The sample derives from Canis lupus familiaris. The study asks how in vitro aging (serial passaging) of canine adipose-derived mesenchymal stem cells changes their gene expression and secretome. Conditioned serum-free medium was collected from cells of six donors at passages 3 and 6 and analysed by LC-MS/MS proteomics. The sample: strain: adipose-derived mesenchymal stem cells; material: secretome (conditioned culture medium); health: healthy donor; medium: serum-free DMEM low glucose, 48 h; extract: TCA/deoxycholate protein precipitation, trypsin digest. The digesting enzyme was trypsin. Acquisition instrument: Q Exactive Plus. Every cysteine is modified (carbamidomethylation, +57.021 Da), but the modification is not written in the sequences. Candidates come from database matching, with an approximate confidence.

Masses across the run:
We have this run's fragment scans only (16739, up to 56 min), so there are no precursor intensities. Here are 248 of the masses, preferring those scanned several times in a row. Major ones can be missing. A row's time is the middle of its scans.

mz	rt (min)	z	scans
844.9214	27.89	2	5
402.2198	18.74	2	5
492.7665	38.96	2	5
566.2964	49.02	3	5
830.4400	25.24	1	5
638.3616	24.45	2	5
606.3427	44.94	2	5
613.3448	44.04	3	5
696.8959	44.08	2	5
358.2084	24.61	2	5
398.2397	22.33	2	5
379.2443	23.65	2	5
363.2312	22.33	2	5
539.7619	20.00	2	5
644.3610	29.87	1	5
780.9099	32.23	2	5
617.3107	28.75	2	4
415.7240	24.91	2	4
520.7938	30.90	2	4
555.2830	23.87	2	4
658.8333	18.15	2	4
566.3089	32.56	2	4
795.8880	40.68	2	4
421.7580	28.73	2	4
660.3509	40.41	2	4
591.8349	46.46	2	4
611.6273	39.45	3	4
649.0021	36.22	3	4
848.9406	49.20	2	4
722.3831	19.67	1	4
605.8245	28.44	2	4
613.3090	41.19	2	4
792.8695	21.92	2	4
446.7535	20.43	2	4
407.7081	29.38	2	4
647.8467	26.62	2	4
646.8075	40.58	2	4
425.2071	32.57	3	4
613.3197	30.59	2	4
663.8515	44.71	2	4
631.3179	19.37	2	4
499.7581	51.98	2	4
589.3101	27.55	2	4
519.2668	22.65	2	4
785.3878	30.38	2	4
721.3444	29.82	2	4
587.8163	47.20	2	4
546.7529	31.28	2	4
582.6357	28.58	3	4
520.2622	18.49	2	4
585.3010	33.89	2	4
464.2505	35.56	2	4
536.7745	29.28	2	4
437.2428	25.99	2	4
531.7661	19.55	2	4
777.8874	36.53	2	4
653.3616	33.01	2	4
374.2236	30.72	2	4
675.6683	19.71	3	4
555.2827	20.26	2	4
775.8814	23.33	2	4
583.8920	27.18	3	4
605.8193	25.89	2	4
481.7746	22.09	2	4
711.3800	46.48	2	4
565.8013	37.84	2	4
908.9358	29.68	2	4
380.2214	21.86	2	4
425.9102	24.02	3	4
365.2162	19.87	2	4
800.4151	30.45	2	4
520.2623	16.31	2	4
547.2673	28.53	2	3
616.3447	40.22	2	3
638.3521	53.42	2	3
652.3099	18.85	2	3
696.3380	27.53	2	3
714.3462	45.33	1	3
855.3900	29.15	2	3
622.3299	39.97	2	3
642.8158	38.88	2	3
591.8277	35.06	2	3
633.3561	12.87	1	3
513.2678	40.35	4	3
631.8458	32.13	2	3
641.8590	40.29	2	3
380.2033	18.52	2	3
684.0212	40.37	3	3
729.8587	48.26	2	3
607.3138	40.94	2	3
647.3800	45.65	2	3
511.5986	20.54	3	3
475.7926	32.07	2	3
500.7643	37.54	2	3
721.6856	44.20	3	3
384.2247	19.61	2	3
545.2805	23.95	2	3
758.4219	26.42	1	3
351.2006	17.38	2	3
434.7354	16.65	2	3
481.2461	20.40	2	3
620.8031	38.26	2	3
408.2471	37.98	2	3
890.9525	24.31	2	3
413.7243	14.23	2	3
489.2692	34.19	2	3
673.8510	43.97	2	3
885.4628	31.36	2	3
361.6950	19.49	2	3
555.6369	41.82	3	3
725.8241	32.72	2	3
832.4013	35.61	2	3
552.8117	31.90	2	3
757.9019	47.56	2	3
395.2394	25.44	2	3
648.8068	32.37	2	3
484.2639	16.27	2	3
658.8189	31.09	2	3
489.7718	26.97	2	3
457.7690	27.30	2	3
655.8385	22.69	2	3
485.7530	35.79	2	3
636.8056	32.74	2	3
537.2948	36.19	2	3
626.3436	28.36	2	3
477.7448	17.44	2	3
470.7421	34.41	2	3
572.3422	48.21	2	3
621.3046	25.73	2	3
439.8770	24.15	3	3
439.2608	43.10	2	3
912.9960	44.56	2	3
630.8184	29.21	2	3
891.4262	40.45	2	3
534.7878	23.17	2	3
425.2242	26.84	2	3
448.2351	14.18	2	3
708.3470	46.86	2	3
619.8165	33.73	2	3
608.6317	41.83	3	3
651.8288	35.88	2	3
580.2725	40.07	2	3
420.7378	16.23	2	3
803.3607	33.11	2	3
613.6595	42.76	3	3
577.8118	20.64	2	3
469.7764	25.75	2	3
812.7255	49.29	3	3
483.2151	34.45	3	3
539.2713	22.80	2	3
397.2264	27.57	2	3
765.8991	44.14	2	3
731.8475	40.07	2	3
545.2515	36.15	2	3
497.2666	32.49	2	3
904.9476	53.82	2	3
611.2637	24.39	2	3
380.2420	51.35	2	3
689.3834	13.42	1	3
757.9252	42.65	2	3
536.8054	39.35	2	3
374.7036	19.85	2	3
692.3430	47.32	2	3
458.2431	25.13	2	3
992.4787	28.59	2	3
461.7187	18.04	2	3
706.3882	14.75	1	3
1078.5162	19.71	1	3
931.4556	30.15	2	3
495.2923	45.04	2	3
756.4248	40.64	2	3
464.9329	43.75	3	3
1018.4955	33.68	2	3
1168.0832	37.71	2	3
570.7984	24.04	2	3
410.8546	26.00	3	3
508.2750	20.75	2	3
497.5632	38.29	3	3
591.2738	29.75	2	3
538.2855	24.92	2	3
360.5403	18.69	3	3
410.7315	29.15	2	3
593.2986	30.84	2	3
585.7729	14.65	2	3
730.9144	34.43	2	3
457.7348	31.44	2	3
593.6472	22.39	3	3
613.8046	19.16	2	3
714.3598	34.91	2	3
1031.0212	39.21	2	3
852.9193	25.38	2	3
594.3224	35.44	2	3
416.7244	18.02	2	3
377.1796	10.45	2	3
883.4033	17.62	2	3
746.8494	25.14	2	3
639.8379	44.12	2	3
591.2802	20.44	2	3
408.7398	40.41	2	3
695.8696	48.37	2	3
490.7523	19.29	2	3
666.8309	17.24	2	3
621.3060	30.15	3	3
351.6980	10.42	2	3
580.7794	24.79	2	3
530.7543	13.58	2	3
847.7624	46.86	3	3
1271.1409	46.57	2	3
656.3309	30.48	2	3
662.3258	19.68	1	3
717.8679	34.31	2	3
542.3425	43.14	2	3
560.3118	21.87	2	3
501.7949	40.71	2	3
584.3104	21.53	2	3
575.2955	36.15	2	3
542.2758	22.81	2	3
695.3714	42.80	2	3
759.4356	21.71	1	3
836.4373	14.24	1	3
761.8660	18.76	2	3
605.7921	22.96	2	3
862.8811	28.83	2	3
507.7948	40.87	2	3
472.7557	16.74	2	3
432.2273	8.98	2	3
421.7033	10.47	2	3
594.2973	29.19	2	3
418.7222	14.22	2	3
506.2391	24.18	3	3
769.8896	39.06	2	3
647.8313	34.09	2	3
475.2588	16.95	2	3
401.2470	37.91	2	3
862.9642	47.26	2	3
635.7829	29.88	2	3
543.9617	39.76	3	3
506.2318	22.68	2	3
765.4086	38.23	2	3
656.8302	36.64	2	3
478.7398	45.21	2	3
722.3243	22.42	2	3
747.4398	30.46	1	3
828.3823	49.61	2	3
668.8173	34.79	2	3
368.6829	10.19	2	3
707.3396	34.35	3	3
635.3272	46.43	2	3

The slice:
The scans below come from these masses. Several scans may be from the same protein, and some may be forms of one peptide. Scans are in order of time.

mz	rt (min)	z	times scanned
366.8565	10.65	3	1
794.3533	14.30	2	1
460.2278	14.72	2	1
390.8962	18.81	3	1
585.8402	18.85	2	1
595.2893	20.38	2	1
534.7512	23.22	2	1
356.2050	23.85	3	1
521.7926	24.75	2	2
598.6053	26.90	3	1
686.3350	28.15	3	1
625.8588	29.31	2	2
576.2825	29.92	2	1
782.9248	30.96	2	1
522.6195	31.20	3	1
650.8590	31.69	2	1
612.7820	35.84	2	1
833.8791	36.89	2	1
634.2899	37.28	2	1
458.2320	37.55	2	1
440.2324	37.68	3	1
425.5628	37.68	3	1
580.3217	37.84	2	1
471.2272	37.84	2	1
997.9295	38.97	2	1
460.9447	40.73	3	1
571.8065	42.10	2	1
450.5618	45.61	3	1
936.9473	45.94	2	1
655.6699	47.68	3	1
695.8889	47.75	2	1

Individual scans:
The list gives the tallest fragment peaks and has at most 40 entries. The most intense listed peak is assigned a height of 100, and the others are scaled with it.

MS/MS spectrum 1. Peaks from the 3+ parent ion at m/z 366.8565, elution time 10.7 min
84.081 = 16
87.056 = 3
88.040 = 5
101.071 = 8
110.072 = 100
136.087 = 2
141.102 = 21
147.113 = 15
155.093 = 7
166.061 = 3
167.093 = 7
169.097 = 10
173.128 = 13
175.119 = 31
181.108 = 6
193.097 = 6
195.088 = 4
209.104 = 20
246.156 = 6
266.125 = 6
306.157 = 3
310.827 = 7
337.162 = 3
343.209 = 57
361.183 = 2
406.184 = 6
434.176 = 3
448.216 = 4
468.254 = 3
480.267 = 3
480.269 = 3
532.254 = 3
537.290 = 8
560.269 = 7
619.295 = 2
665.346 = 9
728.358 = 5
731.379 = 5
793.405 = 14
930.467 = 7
Peak assignments: 175.119 y1, 246.156 y2, 343.209 y3, 480.267 y4, 537.290 y5, 665.346 y6, 793.405 y7, 930.467 y8, 310.827 y8(3+), 169.097 b2, 306.157 b3, 619.295 b6, 141.102 a2, 361.183 prec-NH3(3+), 167.093 int(GH-CO), 181.108 int(AH-CO), 195.088 int(GH), 209.104 int(AH), 266.125 int(HQ), 337.162 int(AHQ), 101.071 imm. Q, 110.072 imm. H
Hits:
1) PAHQQGHPAR, 99%

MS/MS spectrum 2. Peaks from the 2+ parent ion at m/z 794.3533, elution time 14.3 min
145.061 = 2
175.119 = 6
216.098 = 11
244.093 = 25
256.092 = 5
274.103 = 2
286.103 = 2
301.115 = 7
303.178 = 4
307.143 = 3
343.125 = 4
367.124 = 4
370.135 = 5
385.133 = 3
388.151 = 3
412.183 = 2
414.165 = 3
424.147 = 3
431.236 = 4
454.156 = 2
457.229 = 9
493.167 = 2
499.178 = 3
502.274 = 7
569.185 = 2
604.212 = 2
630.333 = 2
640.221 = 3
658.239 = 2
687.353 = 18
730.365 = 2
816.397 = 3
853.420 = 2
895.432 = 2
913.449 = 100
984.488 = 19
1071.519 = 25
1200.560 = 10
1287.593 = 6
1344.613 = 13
Peak assignments: 175.119 y1, 303.178 y2, 431.236 y3, 502.274 y4, 630.333 y5, 687.353 y6, 816.397 y7, 913.449 y8, 457.229 y8(2+), 984.488 y9, 1071.519 y10, 1200.560 y11, 1287.593 y12, 1344.613 y13, 244.093 b2, 301.115 b3, 388.151 b4, 895.432 y8-H2O, 370.135 b4-H2O, 499.178 b5-H2O, 216.098 a2, 145.061 int(GS), 256.092 int(EGS-H2O), 274.103 int(EGS), 412.183 int(PEGQ)
Hits:
1) NEGSESAPEGQAQQR, 99%

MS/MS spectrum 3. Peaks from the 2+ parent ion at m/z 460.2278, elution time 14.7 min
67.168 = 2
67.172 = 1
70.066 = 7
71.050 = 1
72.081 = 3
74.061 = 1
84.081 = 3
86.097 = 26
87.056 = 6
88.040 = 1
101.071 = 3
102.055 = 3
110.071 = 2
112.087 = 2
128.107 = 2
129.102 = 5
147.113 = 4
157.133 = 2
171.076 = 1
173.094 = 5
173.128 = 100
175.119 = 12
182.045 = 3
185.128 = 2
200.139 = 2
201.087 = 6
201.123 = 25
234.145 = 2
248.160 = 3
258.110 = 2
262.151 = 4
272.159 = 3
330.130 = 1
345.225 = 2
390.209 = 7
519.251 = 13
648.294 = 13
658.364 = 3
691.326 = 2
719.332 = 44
Peak assignments: 175.119 y1, 262.151 y2, 390.209 y3, 519.251 y4, 648.294 y5, 719.332 y6, 201.123 b2, 272.159 b3, 173.128 a2, 157.133 int(LA-CO), 173.094 int(AE-CO), 185.128 int(LA), 201.087 int(AE), 258.110 int(EQ), 330.130 int(AEE), 86.097 imm. L/I, 101.071 imm. Q, 102.055 imm. E, 112.087 imm. R-NH3
Hits:
1) SLAEEQSR, 99%

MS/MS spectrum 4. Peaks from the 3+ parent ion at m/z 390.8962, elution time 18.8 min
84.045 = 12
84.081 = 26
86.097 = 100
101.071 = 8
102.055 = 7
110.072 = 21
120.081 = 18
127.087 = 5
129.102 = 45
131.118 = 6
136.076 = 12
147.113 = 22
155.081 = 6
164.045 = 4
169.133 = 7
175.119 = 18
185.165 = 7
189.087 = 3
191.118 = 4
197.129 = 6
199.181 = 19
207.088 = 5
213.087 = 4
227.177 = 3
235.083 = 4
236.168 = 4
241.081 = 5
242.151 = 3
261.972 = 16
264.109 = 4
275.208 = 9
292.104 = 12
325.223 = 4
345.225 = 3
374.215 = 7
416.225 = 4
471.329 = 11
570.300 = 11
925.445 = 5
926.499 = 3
Peak assignments: 147.113 y1, 275.208 y2, 471.329 y4, 236.168 y4(2+), 227.177 b2, 129.102 y1-H2O, 926.499 y8-H2O, 199.181 a2, 325.223 int(PVK), 84.045 imm. E-H2O, 84.081 imm. K-NH3, 86.097 imm. L/I, 101.071 imm. Q, 102.055 imm. E
Hits:
1) LLQEDTPVKK, 90%

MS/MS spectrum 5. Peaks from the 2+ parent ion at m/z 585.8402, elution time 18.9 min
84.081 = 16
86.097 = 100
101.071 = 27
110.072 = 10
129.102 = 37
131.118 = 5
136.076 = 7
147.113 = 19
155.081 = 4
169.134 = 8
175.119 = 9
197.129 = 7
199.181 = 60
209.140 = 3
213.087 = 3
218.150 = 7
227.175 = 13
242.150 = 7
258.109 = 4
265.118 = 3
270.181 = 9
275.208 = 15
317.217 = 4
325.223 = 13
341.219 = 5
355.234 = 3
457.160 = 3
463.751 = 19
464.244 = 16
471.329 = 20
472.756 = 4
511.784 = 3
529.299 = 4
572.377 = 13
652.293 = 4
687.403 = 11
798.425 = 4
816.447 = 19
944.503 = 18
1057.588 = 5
Same neutral mass as scan 4, in a different charge state and at about the same time. Shared peaks include scan 4's b2, y1, y2 and y4.
Peak assignments: 147.113 y1, 275.208 y2, 471.329 y4, 572.377 y5, 687.403 y6, 816.447 y7, 944.503 y8, 472.756 y8(2+), 1057.588 y9, 529.299 y9(2+), 227.175 b2, 355.234 b3, 129.102 y1-H2O, 463.751 y8-H2O(2+), 464.244 y8-NH3(2+), 199.181 a2, 169.134 int(PV-CO), 197.129 int(PV), 242.150 int(LQ), 258.109 int(QE), 325.223 int(PVK), 84.081 imm. K-NH3, 86.097 imm. L/I, 101.071 imm. Q
Hits:
1) LLQEDTPVKK, 99%

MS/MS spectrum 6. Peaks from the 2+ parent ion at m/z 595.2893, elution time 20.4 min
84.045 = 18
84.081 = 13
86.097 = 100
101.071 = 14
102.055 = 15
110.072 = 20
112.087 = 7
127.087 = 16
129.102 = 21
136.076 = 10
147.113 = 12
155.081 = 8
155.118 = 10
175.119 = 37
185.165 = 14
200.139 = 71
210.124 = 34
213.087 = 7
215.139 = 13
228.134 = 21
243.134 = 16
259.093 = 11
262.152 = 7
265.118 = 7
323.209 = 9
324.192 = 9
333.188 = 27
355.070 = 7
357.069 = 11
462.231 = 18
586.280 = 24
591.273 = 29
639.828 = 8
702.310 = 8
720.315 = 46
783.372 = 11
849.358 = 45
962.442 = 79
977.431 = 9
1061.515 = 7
Peak assignments: 175.119 y1, 262.152 y2, 333.188 y3, 462.231 y4, 591.273 y5, 720.315 y6, 849.358 y7, 962.442 y8, 1061.515 y9, 228.134 b2, 702.310 y6-H2O, 210.124 b2-H2O, 323.209 b3-H2O, 324.192 b3-NH3, 101.071 a1, 200.139 a2, 586.280 prec-H2O(2+), 215.139 int(LE-CO), 243.134 int(LE), 259.093 int(EE), 84.045 imm. E-H2O, 86.097 imm. L/I, 102.055 imm. E, 112.087 imm. R-NH3
Hits:
1) QVLEEEEASR, 99%

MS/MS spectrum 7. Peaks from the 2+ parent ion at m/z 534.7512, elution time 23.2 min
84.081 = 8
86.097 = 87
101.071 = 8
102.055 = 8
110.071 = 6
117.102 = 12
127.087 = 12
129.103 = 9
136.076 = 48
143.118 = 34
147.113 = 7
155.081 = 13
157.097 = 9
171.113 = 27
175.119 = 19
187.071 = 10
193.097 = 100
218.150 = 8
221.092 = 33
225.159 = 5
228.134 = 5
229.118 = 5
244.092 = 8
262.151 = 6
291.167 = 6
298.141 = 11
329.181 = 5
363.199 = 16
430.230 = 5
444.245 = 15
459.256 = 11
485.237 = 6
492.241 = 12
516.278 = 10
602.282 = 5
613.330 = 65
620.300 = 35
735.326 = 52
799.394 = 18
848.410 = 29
Peak assignments: 175.119 y1, 262.151 y2, 363.199 y3, 492.241 y4, 620.300 y5, 735.326 y6, 848.410 y7, 221.092 b2, 193.097 a2, 229.118 int(LD), 244.092 int(DQ), 86.097 imm. L/I, 101.071 imm. Q, 102.055 imm. E, 136.076 imm. Y
Hits:
1) GYLDQETSR, 99%
Another precursor seems to contribute: GIVGEPGPAGSK/2 at m/z 534.79, with 147.113 y1, 171.113 b2, 291.167 y3, 459.256 y5, 516.278 y6, 613.330 y7, 799.394 y9

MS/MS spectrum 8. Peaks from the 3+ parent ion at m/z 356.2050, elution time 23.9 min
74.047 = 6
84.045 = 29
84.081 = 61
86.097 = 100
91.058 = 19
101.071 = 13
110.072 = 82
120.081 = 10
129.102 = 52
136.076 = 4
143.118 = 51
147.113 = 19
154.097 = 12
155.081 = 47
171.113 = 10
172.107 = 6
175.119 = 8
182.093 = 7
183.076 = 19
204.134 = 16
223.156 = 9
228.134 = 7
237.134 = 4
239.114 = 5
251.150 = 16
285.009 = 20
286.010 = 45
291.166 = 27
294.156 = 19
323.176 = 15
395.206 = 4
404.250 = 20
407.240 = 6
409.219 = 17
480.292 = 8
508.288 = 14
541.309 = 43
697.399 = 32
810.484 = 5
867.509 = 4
Peak assignments: 147.113 y1, 204.134 y2, 291.166 y3, 404.250 y4, 541.309 y5, 697.399 y7, 810.484 y8, 867.509 y9, 129.102 y1-H2O, 182.093 b2-H2O, 183.076 b2-NH3, 239.114 b3-H2O, 409.219 b5-H2O, 508.288 b6-H2O, 323.176 b7-H2O(2+), 101.071 a1, 172.107 a2, 143.118 int(GL-CO), 171.113 int(GL), 223.156 int(HL-CO), 228.134 int(GLG), 237.134 int(VH), 251.150 int(HL), 294.156 int(GVH), 395.206 int(HLSG), 407.240 int(LGVH), 84.045 imm. Q-NH3, 84.081 imm. K-NH3, 86.097 imm. L/I, 110.072 imm. H
Hits:
1) QAGLGVHLSGK, 99%

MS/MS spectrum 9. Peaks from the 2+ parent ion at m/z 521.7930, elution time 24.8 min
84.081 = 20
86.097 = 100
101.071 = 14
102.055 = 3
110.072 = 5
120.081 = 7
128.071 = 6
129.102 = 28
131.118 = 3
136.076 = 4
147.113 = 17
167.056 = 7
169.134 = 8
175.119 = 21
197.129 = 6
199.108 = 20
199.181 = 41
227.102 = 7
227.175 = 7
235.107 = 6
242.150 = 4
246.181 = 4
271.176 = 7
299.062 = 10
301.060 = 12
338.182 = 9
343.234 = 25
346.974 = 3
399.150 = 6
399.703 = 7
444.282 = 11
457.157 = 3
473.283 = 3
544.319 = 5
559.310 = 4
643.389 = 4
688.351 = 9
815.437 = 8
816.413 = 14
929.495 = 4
Compared with scan 5, this peptide measures about 128.09 Da lighter. The peaks in common include that scan's b2 and y1. Shifted by that mass: that scan's y4 to 343.234 (y3 here), y5 to 444.282 (y4 here), y6 to 559.310 (y5 here), y7 to 688.351 (y6 here), y8 to 816.413 (y7 here).
Peak assignments: 147.113 y1, 246.181 y2, 343.234 y3, 444.282 y4, 559.310 y5, 688.351 y6, 816.413 y7, 929.495 y8, 227.175 b2, 129.102 y1-H2O, 399.703 y7-H2O(2+), 199.181 a2, 169.134 int(PV-CO), 197.129 int(PV), 199.108 int(TP), 242.150 int(LQ), 84.081 imm. K-NH3, 86.097 imm. L/I, 101.071 imm. Q, 102.055 imm. E
Hits:
1) LLQEDTPVK, 99%

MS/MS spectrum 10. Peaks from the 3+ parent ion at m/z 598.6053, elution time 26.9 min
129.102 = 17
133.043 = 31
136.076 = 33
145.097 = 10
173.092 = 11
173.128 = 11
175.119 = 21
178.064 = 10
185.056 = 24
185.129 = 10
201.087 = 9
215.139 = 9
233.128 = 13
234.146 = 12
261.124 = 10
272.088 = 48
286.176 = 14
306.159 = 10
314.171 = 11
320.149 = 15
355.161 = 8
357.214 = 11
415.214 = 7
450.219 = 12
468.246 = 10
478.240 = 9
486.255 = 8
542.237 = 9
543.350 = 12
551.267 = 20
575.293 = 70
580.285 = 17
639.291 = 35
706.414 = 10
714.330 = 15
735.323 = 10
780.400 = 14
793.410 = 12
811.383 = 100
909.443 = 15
Peak assignments: 175.119 y1, 542.237 y4, 639.291 y5, 320.149 y5(2+), 543.350 b5, 706.414 b6, 478.240 y4-CH4SO, 575.293 y5-CH4SO, 735.323 y6-CH4SO, 314.171 b3-NH3, 133.043 imm. C(cam), 136.076 imm. Y
Hits:
1) KTTVLYECCPGYM(+15.99)R, 90%

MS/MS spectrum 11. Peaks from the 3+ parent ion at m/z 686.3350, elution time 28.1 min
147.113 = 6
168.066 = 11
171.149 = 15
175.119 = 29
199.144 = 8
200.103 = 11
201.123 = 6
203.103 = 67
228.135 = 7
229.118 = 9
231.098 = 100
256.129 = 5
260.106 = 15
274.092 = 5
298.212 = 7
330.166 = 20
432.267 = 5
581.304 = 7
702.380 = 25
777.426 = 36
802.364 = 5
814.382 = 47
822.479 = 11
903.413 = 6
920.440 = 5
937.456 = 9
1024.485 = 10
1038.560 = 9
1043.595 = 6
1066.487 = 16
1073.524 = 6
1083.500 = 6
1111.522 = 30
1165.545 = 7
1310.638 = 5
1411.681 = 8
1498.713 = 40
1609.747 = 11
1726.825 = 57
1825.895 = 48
Peak assignments: 175.119 y1, 432.267 y3, 920.440 y7, 1083.500 y8, 1310.638 y10, 1411.681 y11, 1498.713 y12, 814.382 y13(2+), 1726.825 y14, 1825.895 y15, 231.098 b2, 330.166 b3, 802.364 y6-NH3, 903.413 y7-NH3, 1066.487 y8-NH3, 1165.545 y9-NH3, 1609.747 y13-H2O, 203.103 a2, 171.149 int(VV-CO), 199.144 int(VV), 201.123 int(EV-CO), 228.135 int(QV), 229.118 int(EV)
Hits:
1) TEVVESTQVYTEEETRR at M+1, 99%

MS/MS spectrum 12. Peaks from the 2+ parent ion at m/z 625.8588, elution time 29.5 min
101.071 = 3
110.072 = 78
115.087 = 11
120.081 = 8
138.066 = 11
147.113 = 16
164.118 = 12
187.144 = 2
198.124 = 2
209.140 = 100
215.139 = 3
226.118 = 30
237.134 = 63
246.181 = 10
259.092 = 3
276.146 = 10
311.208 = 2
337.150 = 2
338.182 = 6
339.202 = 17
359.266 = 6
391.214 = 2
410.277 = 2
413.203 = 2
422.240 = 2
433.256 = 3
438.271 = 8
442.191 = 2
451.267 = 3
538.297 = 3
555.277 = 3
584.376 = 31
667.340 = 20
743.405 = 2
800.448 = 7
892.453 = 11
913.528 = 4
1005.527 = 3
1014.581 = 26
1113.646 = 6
Peak assignments: 147.113 y1, 246.181 y2, 359.266 y3, 584.376 y5, 800.448 y7, 913.528 y8, 1014.581 y9, 1113.646 y10, 237.134 b2, 338.182 b3, 451.267 b4, 538.297 b5, 667.340 b6, 892.453 b8, 1005.527 b9, 433.256 b4-H2O, 209.140 a2, 187.144 int(TL-CO), 198.124 int(PQ-CO), 215.139 int(TL), 226.118 int(PQ), 339.202 int(PQI), 438.271 int(PQIV), 442.191 int(SEPQ), 101.071 imm. Q, 110.072 imm. H
Hits:
1) HVTLSEPQIVK, 99%

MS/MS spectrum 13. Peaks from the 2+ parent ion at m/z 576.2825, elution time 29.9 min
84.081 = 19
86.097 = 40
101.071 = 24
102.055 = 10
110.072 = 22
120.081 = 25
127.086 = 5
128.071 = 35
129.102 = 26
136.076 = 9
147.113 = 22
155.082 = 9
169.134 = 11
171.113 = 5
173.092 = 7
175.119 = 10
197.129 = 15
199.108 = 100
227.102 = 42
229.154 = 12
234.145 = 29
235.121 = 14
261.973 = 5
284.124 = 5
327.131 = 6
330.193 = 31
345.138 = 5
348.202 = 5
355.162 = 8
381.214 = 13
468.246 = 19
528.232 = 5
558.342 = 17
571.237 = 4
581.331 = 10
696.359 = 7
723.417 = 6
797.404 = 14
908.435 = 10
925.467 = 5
Peak assignments: 147.113 y1, 234.145 y2, 381.214 y3, 468.246 y4, 581.331 y5, 696.359 y6, 797.404 y7, 925.467 y8, 227.102 b2, 355.162 b3, 571.237 b5, 129.102 y1-H2O, 908.435 y8-NH3, 199.108 a2, 327.131 int(QTD-H2O), 345.138 int(QTD), 84.081 imm. K-NH3, 86.097 imm. L/I, 101.071 imm. Q, 102.055 imm. E, 120.081 imm. F
Hits:
1) (+26.02)-AEQTDLSFSK, 85%

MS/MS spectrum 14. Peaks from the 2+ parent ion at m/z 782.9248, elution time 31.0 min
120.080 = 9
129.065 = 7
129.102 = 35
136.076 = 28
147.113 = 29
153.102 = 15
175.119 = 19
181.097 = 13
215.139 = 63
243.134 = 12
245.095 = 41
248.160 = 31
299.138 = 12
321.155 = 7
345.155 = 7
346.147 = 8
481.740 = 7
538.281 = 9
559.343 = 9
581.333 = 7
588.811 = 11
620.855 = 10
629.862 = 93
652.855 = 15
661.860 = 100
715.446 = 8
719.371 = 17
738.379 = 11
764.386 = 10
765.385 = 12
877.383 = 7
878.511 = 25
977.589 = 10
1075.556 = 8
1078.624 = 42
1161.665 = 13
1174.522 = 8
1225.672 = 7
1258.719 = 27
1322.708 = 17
Peak assignments: 147.113 y1, 248.160 y2, 559.343 y5, 715.446 y6, 878.511 y7, 977.589 y8, 1078.624 y9, 1225.672 y10, 1322.708 y11, 661.860 y11(2+), 243.134 b2, 129.102 y1-H2O, 1161.665 y10-CH4SO, 1258.719 y11-CH4SO, 629.862 y11-CH4SO(2+), 652.855 y11-H2O(2+), 215.139 a2, 245.095 int(PM(+15.99)), 136.076 imm. Y
Hits:
1) EIPM(+15.99)TVYRPTITK, 99%

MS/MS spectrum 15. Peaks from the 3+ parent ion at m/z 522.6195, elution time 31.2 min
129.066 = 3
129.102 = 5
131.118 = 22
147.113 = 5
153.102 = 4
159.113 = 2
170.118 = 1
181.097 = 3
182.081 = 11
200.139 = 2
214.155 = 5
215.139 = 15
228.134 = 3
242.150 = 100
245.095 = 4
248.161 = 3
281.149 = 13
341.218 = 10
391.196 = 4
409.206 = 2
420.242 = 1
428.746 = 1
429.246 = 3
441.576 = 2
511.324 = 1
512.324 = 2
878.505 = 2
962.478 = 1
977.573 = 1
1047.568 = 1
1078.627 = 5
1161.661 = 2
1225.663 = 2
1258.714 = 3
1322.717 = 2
Peak assignments: 147.113 y1, 248.161 y2, 878.505 y7, 977.573 y8, 1078.627 y9, 1225.663 y10, 1322.717 y11, 441.576 y11(3+), 129.102 y1-H2O, 1161.661 y10-CH4SO, 1258.714 y11-CH4SO, 215.139 a2
Hits:
1) EIPM(+15.99)TVYRPTITK at M+1, 85%

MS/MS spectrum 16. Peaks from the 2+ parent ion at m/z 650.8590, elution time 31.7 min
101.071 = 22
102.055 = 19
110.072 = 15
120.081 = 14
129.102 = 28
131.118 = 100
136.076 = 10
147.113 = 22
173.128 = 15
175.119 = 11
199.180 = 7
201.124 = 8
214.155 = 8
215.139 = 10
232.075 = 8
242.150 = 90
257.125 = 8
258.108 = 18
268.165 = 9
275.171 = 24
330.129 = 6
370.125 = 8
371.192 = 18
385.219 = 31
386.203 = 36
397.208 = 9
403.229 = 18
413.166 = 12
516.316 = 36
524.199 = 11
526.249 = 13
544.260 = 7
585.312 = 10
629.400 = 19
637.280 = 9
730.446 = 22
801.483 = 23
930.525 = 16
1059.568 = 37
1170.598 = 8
Peak assignments: 147.113 y1, 275.171 y2, 403.229 y3, 516.316 y4, 629.400 y5, 730.446 y6, 801.483 y7, 930.525 y8, 1059.568 y9, 242.150 b2, 371.192 b3, 129.102 y1-H2O, 385.219 y3-H2O, 386.203 y3-NH3, 1170.598 y10-NH3, 585.312 y10-H2O(2+), 214.155 a2, 215.139 int(TL), 257.125 int(QQ), 258.108 int(QE), 330.129 int(EEA), 101.071 imm. Q, 102.055 imm. E
Hits:
1) LQEEATLLQQK, 99%

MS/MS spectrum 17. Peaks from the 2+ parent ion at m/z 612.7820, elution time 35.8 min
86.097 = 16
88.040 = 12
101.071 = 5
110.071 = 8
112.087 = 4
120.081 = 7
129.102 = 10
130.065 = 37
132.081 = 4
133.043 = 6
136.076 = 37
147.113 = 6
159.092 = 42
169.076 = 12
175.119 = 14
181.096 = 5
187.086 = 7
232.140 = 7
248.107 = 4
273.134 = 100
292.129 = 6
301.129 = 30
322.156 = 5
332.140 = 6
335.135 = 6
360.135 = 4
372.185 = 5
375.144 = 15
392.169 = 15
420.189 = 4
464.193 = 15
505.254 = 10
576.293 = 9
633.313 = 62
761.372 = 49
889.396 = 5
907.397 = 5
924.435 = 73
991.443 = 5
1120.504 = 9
Peak assignments: 175.119 y1, 232.140 y2, 392.169 y3, 505.254 y4, 576.293 y5, 633.313 y6, 761.372 y7, 924.435 y8, 301.129 b2, 464.193 b3, 375.144 y3-NH3, 273.134 a2, 292.129 int(YQ), 420.189 int(YQGA), 86.097 imm. L/I, 101.071 imm. Q, 112.087 imm. R-NH3, 133.043 imm. C(cam), 136.076 imm. Y, 159.092 imm. W
Hits:
1) NWYQGAICGR, 99%

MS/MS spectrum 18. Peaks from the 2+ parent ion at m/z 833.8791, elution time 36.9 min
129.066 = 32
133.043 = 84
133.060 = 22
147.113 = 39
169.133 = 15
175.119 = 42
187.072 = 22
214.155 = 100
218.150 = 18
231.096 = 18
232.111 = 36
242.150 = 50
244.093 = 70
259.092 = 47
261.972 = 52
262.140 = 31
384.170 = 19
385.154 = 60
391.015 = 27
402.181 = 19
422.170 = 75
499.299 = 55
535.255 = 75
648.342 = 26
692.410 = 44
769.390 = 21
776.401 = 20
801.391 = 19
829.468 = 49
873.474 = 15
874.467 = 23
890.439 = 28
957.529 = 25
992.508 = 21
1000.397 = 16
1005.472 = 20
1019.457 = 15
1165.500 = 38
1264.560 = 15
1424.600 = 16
Peak assignments: 147.113 y1, 1019.457 y8, 259.092 b2, 231.096 a2
Hits:
1) EELQFEENEEEIK at M+1, 40%

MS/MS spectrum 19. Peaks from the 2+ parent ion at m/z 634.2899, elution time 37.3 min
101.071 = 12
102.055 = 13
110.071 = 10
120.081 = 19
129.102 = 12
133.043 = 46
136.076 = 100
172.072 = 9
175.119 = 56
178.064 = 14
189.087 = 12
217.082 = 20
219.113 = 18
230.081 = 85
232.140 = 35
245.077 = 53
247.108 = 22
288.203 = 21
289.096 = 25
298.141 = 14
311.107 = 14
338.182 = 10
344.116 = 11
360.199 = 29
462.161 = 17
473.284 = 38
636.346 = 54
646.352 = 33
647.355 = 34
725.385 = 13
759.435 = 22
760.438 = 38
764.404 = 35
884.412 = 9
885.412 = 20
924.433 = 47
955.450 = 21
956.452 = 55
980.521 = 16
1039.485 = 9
Peak assignments: 175.119 y1, 232.140 y2, 360.199 y3, 473.284 y4, 636.346 y5, 764.404 y6, 924.433 y7, 245.077 b2, 102.055 a1, 217.082 a2, 289.096 int(CQ), 101.071 imm. Q, 133.043 imm. C(cam), 136.076 imm. Y
Hits:
1) EDVCQYLQGR, 99%

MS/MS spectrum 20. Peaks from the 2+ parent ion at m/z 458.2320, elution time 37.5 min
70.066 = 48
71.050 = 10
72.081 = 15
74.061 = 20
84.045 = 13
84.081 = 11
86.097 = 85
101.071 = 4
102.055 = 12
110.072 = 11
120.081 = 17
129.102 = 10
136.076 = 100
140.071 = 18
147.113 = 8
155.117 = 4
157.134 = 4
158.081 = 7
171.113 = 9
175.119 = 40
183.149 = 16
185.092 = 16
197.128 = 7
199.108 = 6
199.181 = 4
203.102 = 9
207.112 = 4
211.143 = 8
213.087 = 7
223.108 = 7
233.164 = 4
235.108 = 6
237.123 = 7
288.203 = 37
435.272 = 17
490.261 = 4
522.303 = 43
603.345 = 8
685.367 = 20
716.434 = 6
Peak assignments: 175.119 y1, 288.203 y2, 435.272 y3, 522.303 y4, 685.367 y5, 213.087 b2-H2O, 102.055 a1, 203.102 a2, 207.112 int(SF-CO), 235.108 int(SF), 74.061 imm. T, 84.045 imm. E-H2O, 86.097 imm. L/I, 120.081 imm. F, 136.076 imm. Y
Hits:
1) ETYSFLR, 99%

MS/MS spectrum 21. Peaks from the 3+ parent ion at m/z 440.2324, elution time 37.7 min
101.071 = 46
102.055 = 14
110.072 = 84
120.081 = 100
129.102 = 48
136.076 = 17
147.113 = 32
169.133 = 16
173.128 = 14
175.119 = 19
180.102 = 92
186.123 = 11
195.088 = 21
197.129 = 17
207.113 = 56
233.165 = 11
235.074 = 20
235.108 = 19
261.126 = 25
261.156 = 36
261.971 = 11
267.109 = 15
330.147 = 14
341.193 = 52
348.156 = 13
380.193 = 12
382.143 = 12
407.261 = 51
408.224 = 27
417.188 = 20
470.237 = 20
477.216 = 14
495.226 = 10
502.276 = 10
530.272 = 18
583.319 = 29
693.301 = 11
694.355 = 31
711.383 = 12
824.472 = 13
Peak assignments: 147.113 y1, 341.193 y3, 470.237 y4, 583.319 y5, 711.383 y6, 261.126 b2, 348.156 b3, 495.226 b4, 129.102 y1-H2O, 186.123 y2-H2O, 694.355 y6-NH3, 197.129 b2-CH4SO, 330.147 b3-H2O, 477.216 b4-H2O, 195.088 int(HG), 207.113 int(SF-CO), 235.074 int(M(+15.99)S), 235.108 int(SF), 267.109 int(EH), 380.193 int(LEH), 382.143 int(M(+15.99)SF), 101.071 imm. Q, 102.055 imm. E, 110.072 imm. H, 120.081 imm. F
Hits:
1) LM(+15.99)SFLQLEHGK, 99%

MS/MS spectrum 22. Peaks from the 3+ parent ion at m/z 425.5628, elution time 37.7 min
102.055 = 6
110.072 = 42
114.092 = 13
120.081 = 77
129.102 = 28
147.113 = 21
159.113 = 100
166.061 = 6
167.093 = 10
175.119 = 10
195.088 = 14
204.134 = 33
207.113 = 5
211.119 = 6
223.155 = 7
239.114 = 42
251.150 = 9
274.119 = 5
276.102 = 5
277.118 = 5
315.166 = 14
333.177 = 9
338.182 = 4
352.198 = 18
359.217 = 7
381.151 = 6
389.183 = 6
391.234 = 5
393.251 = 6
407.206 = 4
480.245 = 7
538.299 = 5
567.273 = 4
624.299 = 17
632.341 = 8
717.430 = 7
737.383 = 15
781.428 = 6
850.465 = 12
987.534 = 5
Peak assignments: 147.113 y1, 204.134 y2, 333.177 y3, 167.093 y3(2+), 480.245 y4, 567.273 y5, 624.299 y6, 737.383 y7, 850.465 y8, 987.534 y9, 538.299 b5, 129.102 y1-H2O, 315.166 y3-H2O, 407.206 b4-H2O, 159.113 a2, 211.119 int(TH-CO), 223.155 int(HL-CO), 239.114 int(TH), 251.150 int(HL), 277.118 int(FE), 338.182 int(VTH), 352.198 int(THL), 102.055 imm. E, 110.072 imm. H, 120.081 imm. F
Hits:
1) SVTHLLGSFEGK, 99%

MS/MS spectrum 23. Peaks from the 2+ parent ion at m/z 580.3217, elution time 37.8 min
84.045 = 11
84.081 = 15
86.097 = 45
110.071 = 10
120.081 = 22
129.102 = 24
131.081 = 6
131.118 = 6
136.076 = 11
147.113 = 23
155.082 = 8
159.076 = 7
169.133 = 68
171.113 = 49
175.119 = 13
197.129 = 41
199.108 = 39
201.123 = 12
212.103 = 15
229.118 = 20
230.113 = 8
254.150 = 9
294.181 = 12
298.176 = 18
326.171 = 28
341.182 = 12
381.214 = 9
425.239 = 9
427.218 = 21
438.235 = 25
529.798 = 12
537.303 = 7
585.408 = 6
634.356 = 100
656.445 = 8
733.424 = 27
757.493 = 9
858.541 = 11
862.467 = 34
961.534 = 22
Peak assignments: 147.113 y1, 294.181 y2, 381.214 y3, 438.235 y4, 537.303 y5, 634.356 y6, 733.424 y7, 862.467 y8, 961.534 y9, 529.798 y10(2+), 199.108 b2, 298.176 b3, 427.218 b4, 129.102 y1-H2O, 171.113 a2, 169.133 int(PV-CO), 197.129 int(PV), 201.123 int(VE-CO), 229.118 int(VE), 254.150 int(PVG), 326.171 int(PVE), 341.182 int(PVGS), 425.239 int(PVEV), 84.045 imm. E-H2O, 84.081 imm. K-NH3, 120.081 imm. F
Hits:
1) TPVEVPVGSFK, 99%
Another precursor seems to contribute: ASAATTAILIAR/2 at m/z 579.85, with 159.076 b2, 175.119 y1, 230.113 b3, 585.408 y5, 656.445 y6, 757.493 y7, 858.541 y8

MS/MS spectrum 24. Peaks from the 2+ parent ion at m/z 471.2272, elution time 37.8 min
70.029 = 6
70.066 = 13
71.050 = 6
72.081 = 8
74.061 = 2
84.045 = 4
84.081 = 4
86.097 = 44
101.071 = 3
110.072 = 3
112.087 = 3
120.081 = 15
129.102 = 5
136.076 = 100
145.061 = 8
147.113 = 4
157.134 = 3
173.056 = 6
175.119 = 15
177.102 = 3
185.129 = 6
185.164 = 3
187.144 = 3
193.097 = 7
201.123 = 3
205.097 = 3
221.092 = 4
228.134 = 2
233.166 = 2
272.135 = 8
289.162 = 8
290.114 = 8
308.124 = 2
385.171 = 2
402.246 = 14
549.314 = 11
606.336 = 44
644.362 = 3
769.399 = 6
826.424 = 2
Peak assignments: 175.119 y1, 289.162 y2, 402.246 y3, 549.314 y4, 606.336 y5, 769.399 y6, 826.424 y7, 173.056 b2, 272.135 y2-NH3, 145.061 a2, 308.124 a3, 177.102 int(GF-CO), 193.097 int(GY-CO), 205.097 int(GF), 221.092 int(GY), 228.134 int(IN), 86.097 imm. L/I, 112.087 imm. R-NH3, 120.081 imm. F, 136.076 imm. Y
Hits:
1) N(+0.98)GYGFINR, 95%

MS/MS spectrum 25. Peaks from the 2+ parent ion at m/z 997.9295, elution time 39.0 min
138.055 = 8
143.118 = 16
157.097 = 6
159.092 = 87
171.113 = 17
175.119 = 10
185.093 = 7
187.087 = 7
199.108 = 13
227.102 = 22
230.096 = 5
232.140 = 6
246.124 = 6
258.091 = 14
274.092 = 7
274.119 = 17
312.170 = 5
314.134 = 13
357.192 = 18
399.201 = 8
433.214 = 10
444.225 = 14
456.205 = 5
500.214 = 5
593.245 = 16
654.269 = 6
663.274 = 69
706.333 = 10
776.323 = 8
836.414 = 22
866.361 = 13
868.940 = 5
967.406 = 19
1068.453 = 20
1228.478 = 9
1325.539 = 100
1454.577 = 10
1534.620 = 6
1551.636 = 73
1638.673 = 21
Peak assignments: 175.119 y1, 232.140 y2, 433.214 y4, 593.245 y5, 706.333 y6, 866.361 y7, 967.406 y8, 1068.453 y9, 1228.478 y10, 1325.539 y11, 663.274 y11(2+), 1454.577 y12, 1551.636 y13, 776.323 y13(2+), 1638.673 y14, 171.113 b2, 357.192 b3, 444.225 b4, 654.269 y11-H2O(2+), 1534.620 y13-NH3, 143.118 a2, 157.097 int(SP-CO), 185.093 int(SP), 199.108 int(PE-CO), 227.102 int(PE), 230.096 int(PC-CO), 246.124 int(WS-CO), 258.091 int(PC), 274.119 int(WS), 314.134 int(SPE), 500.214 int(WSPE), 159.092 imm. W
Hits:
1) AVWSPEPCTTCLCSNGR, 99%

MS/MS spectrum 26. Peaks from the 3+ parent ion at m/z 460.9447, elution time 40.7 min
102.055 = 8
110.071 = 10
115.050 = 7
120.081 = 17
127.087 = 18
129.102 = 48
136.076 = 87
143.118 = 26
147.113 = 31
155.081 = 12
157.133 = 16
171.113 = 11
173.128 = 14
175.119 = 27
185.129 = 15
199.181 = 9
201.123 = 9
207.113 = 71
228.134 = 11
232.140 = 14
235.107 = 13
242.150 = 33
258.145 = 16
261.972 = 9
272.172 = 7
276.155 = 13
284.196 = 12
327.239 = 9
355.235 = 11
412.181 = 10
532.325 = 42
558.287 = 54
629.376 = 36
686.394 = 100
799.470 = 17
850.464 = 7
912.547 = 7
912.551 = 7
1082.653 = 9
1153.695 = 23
Peak assignments: 147.113 y1, 276.155 y2, 558.287 y5, 799.470 y7, 912.551 y8, 1082.653 y10, 1153.695 y11, 115.050 b2, 228.134 b3, 129.102 y1-H2O, 258.145 y2-H2O, 242.150 int(GIA), 284.196 int(GLL), 355.235 int(IAGL), 412.181 int(PANE), 102.055 imm. E
Hits:
1) GGIAGLLLKPANEK, 99%

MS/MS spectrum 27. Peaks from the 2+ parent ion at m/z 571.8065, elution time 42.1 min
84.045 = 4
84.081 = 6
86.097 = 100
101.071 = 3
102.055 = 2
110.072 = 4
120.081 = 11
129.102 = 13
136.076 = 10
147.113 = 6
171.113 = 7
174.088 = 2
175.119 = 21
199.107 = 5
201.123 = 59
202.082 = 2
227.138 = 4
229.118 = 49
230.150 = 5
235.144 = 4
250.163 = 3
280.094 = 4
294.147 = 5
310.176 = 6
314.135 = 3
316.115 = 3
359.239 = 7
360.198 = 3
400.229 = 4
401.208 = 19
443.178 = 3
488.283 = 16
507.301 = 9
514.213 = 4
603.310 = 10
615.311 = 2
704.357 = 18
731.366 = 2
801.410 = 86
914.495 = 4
Peak assignments: 175.119 y1, 359.239 y3, 488.283 y4, 603.310 y5, 704.357 y6, 801.410 y7, 401.208 y7(2+), 914.495 y8, 229.118 b2, 201.123 a2, 171.113 int(PT-CO), 199.107 int(PT), 314.135 int(PTD), 316.115 int(DEA), 443.178 int(PTDE), 514.213 int(PTDEA), 84.045 imm. E-H2O, 86.097 imm. L/I, 102.055 imm. E
Hits:
1) DLIPTDEALR, 99%

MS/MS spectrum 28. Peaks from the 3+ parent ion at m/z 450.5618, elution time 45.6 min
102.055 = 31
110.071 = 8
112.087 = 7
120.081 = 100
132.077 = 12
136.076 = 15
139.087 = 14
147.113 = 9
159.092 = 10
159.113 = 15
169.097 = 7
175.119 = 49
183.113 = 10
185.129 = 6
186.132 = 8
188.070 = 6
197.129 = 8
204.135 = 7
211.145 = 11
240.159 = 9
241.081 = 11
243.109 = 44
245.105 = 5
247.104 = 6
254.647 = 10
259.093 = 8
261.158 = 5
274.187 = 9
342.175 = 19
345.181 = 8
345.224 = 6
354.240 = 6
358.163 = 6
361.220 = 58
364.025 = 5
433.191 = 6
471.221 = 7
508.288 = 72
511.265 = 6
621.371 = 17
Peak assignments: 175.119 y1, 274.187 y2, 361.220 y3, 508.288 y4, 254.647 y4(2+), 621.371 y5, 243.109 b2, 342.175 b3, 471.221 b4, 241.081 int(EE-H2O), 259.093 int(EE), 261.158 int(LF), 358.163 int(VEE), 102.055 imm. E, 112.087 imm. R-NH3, 120.081 imm. F
Hits:
1) NQVEEELFSVR, 99%

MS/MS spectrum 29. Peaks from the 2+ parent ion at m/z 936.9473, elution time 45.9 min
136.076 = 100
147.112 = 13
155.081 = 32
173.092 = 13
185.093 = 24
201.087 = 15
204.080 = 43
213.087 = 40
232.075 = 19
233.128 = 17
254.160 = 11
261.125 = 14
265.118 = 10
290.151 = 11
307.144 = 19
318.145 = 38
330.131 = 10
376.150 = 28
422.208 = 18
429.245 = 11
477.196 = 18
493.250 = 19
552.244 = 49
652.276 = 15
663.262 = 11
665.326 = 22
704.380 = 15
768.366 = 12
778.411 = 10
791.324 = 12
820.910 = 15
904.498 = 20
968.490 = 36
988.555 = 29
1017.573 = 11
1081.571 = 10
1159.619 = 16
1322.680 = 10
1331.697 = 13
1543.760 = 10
Peak assignments: 147.112 y1, 422.208 y3, 493.250 y4, 768.366 y6, 968.490 y8, 1081.571 y9, 213.087 b2, 376.150 b3, 477.196 b4, 663.262 b6, 791.324 b7, 429.245 y4-CH4SO, 1017.573 y9-CH4SO, 1331.697 y12-CH4SO, 185.093 a2, 233.128 int(PY-CO), 261.125 int(PY), 265.118 int(YT), 136.076 imm. Y
Hits:
1) DPYTGEQISLFQAM(+15.99)QK at M+1, 99%

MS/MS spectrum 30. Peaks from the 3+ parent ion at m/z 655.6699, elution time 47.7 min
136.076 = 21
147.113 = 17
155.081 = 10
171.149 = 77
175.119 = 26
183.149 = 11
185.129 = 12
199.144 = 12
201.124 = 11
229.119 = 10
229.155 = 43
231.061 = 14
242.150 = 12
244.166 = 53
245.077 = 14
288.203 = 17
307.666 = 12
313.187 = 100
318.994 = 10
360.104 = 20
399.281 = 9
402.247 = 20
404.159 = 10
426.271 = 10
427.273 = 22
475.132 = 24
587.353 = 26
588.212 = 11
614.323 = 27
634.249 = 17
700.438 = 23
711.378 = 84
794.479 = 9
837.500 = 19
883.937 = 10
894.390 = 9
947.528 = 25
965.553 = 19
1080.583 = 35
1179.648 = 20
Peak assignments: 175.119 y1, 288.203 y2, 587.353 y5, 700.438 y6, 837.500 y7, 965.553 y8, 1080.583 y9, 1179.648 y10, 883.937 y15(2+), 199.144 b2, 171.149 a2, 360.104 int(DDE), 475.132 int(DDED)
Hits:
1) VVDDEDLVDQHLIGELR, 99%

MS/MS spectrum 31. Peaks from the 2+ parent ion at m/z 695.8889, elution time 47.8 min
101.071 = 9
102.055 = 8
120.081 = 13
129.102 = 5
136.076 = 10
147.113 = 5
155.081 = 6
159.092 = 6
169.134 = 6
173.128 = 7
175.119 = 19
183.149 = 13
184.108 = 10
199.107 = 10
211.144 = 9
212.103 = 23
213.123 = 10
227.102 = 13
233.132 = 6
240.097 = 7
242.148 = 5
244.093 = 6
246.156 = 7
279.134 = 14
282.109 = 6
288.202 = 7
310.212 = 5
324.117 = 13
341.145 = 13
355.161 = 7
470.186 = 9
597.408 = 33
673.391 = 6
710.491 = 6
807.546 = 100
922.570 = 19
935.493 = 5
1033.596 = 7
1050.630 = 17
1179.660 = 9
Peak assignments: 175.119 y1, 288.202 y2, 597.408 y5, 710.491 y6, 807.546 y7, 922.570 y8, 1050.630 y9, 1179.660 y10, 212.103 b2, 341.145 b3, 1033.596 y9-NH3, 324.117 b3-NH3, 184.108 a2, 183.149 int(PI-CO), 199.107 int(PE-CO), 211.144 int(PI), 227.102 int(PE), 244.093 int(QD), 310.212 int(PLV), 355.161 int(PEQ), 470.186 int(PEQD), 101.071 imm. Q, 102.055 imm. E
Hits:
1) NPEQDPIPLVLR, 99%

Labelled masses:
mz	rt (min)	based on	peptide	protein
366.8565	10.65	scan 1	PAHQQGHPAR	ECM2
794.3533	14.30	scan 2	NEGSESAPEGQAQQR	CSD domain-containing protein (A0A8C0MGN4)
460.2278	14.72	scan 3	SLAEEQSR	ECM2
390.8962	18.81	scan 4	LLQEDTPVKK	a variant or close relative of Periostin (A0A8C0QMN3)
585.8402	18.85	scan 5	LLQEDTPVKK	a variant or close relative of Periostin (A0A8C0QMN3)
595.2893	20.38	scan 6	QVLEEEEASR	PLEC
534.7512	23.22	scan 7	GYLDQETSR	PLEC
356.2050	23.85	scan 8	QAGLGVHLSGK	TGFBI
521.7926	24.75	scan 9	LLQEDTPVK	a variant or close relative of Periostin (A0A8C0QMN3)
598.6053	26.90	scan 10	KTTVLYECCPGYM(+15.99)R	Periostin (A0A8C0QMN3)
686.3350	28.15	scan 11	TEVVESTQVYTEEETRR at M+1	PLEC
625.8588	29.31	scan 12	HVTLSEPQIVK	B2M
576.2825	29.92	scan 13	(+26.02)-AEQTDLSFSK	B2M
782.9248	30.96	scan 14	EIPM(+15.99)TVYRPTITK	Periostin (A0A8C0QMN3)
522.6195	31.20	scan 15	EIPM(+15.99)TVYRPTITK at M+1	Periostin (A0A8C0QMN3)
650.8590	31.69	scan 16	LQEEATLLQQK	PLEC
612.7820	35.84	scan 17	NWYQGAICGR	Periostin (A0A8C0QMN3)
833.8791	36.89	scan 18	EELQFEENEEEIK at M+1 (only a guess)	ECM2, if the peptide is right
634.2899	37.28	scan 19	EDVCQYLQGR	PLEC
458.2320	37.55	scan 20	ETYSFLR	PLEC
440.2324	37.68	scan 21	LM(+15.99)SFLQLEHGK	CCDC80
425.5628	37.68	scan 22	SVTHLLGSFEGK	CCDC80
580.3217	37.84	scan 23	TPVEVPVGSFK	PLEC
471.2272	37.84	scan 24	N(+0.98)GYGFINR	CSD domain-containing protein (A0A8C0MGN4)
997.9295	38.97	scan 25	AVWSPEPCTTCLCSNGR	ECM2
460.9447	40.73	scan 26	GGIAGLLLKPANEK	PLEC
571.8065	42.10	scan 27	DLIPTDEALR	PLEC
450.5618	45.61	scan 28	NQVEEELFSVR	PLEC
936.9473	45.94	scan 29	DPYTGEQISLFQAM(+15.99)QK at M+1	PLEC
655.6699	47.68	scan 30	VVDDEDLVDQHLIGELR	CCDC80
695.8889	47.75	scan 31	NPEQDPIPLVLR	ARHGAP1

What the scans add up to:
- Scans 1, 3 and 25: 3 peptides of Extracellular matrix protein 2 (ECM2, A0A8C0PV53). These scans cover residues 118-134, 240-247 and 259-268 of its 700 residues. Scan 18 may belong here too.
- Scans 2 and 24: 2 peptides of CSD domain-containing protein (LOC479011, A0A8C0MGN4). These scans cover residues 73-80 and 174-188 of its 327 residues.
- Scans 4, 5, 9, 10, 14, 15 and 17: 5 peptides of Periostin (A0A8C0QMN3) or of its close relatives.
- Scans 6, 7, 11, 16, 19, 20, 23, 26, 27, 28 and 29: 11 peptides of Plectin (PLEC, A0A8I3MZG2). These scans cover residues 2341-2351, 2579-2589, 2803-2826, 2896-2911, 3278-3286, 3354-3364, 3666-3682, 3778-3784, 3792-3801 and 3906-3915 of its 4664 residues.
- Scans 12 and 13: 2 peptides of Beta-2-microglobulin (B2M, A0A8C0TD81). These scans cover residues 75-84 and 110-120 of its 130 residues.
- Scans 21, 22 and 30: 3 peptides of Coiled-coil domain-containing protein 80 (CCDC80, A0A8P0SFM7). These scans cover residues 254-264, 623-634 and 698-714 of its 962 residues.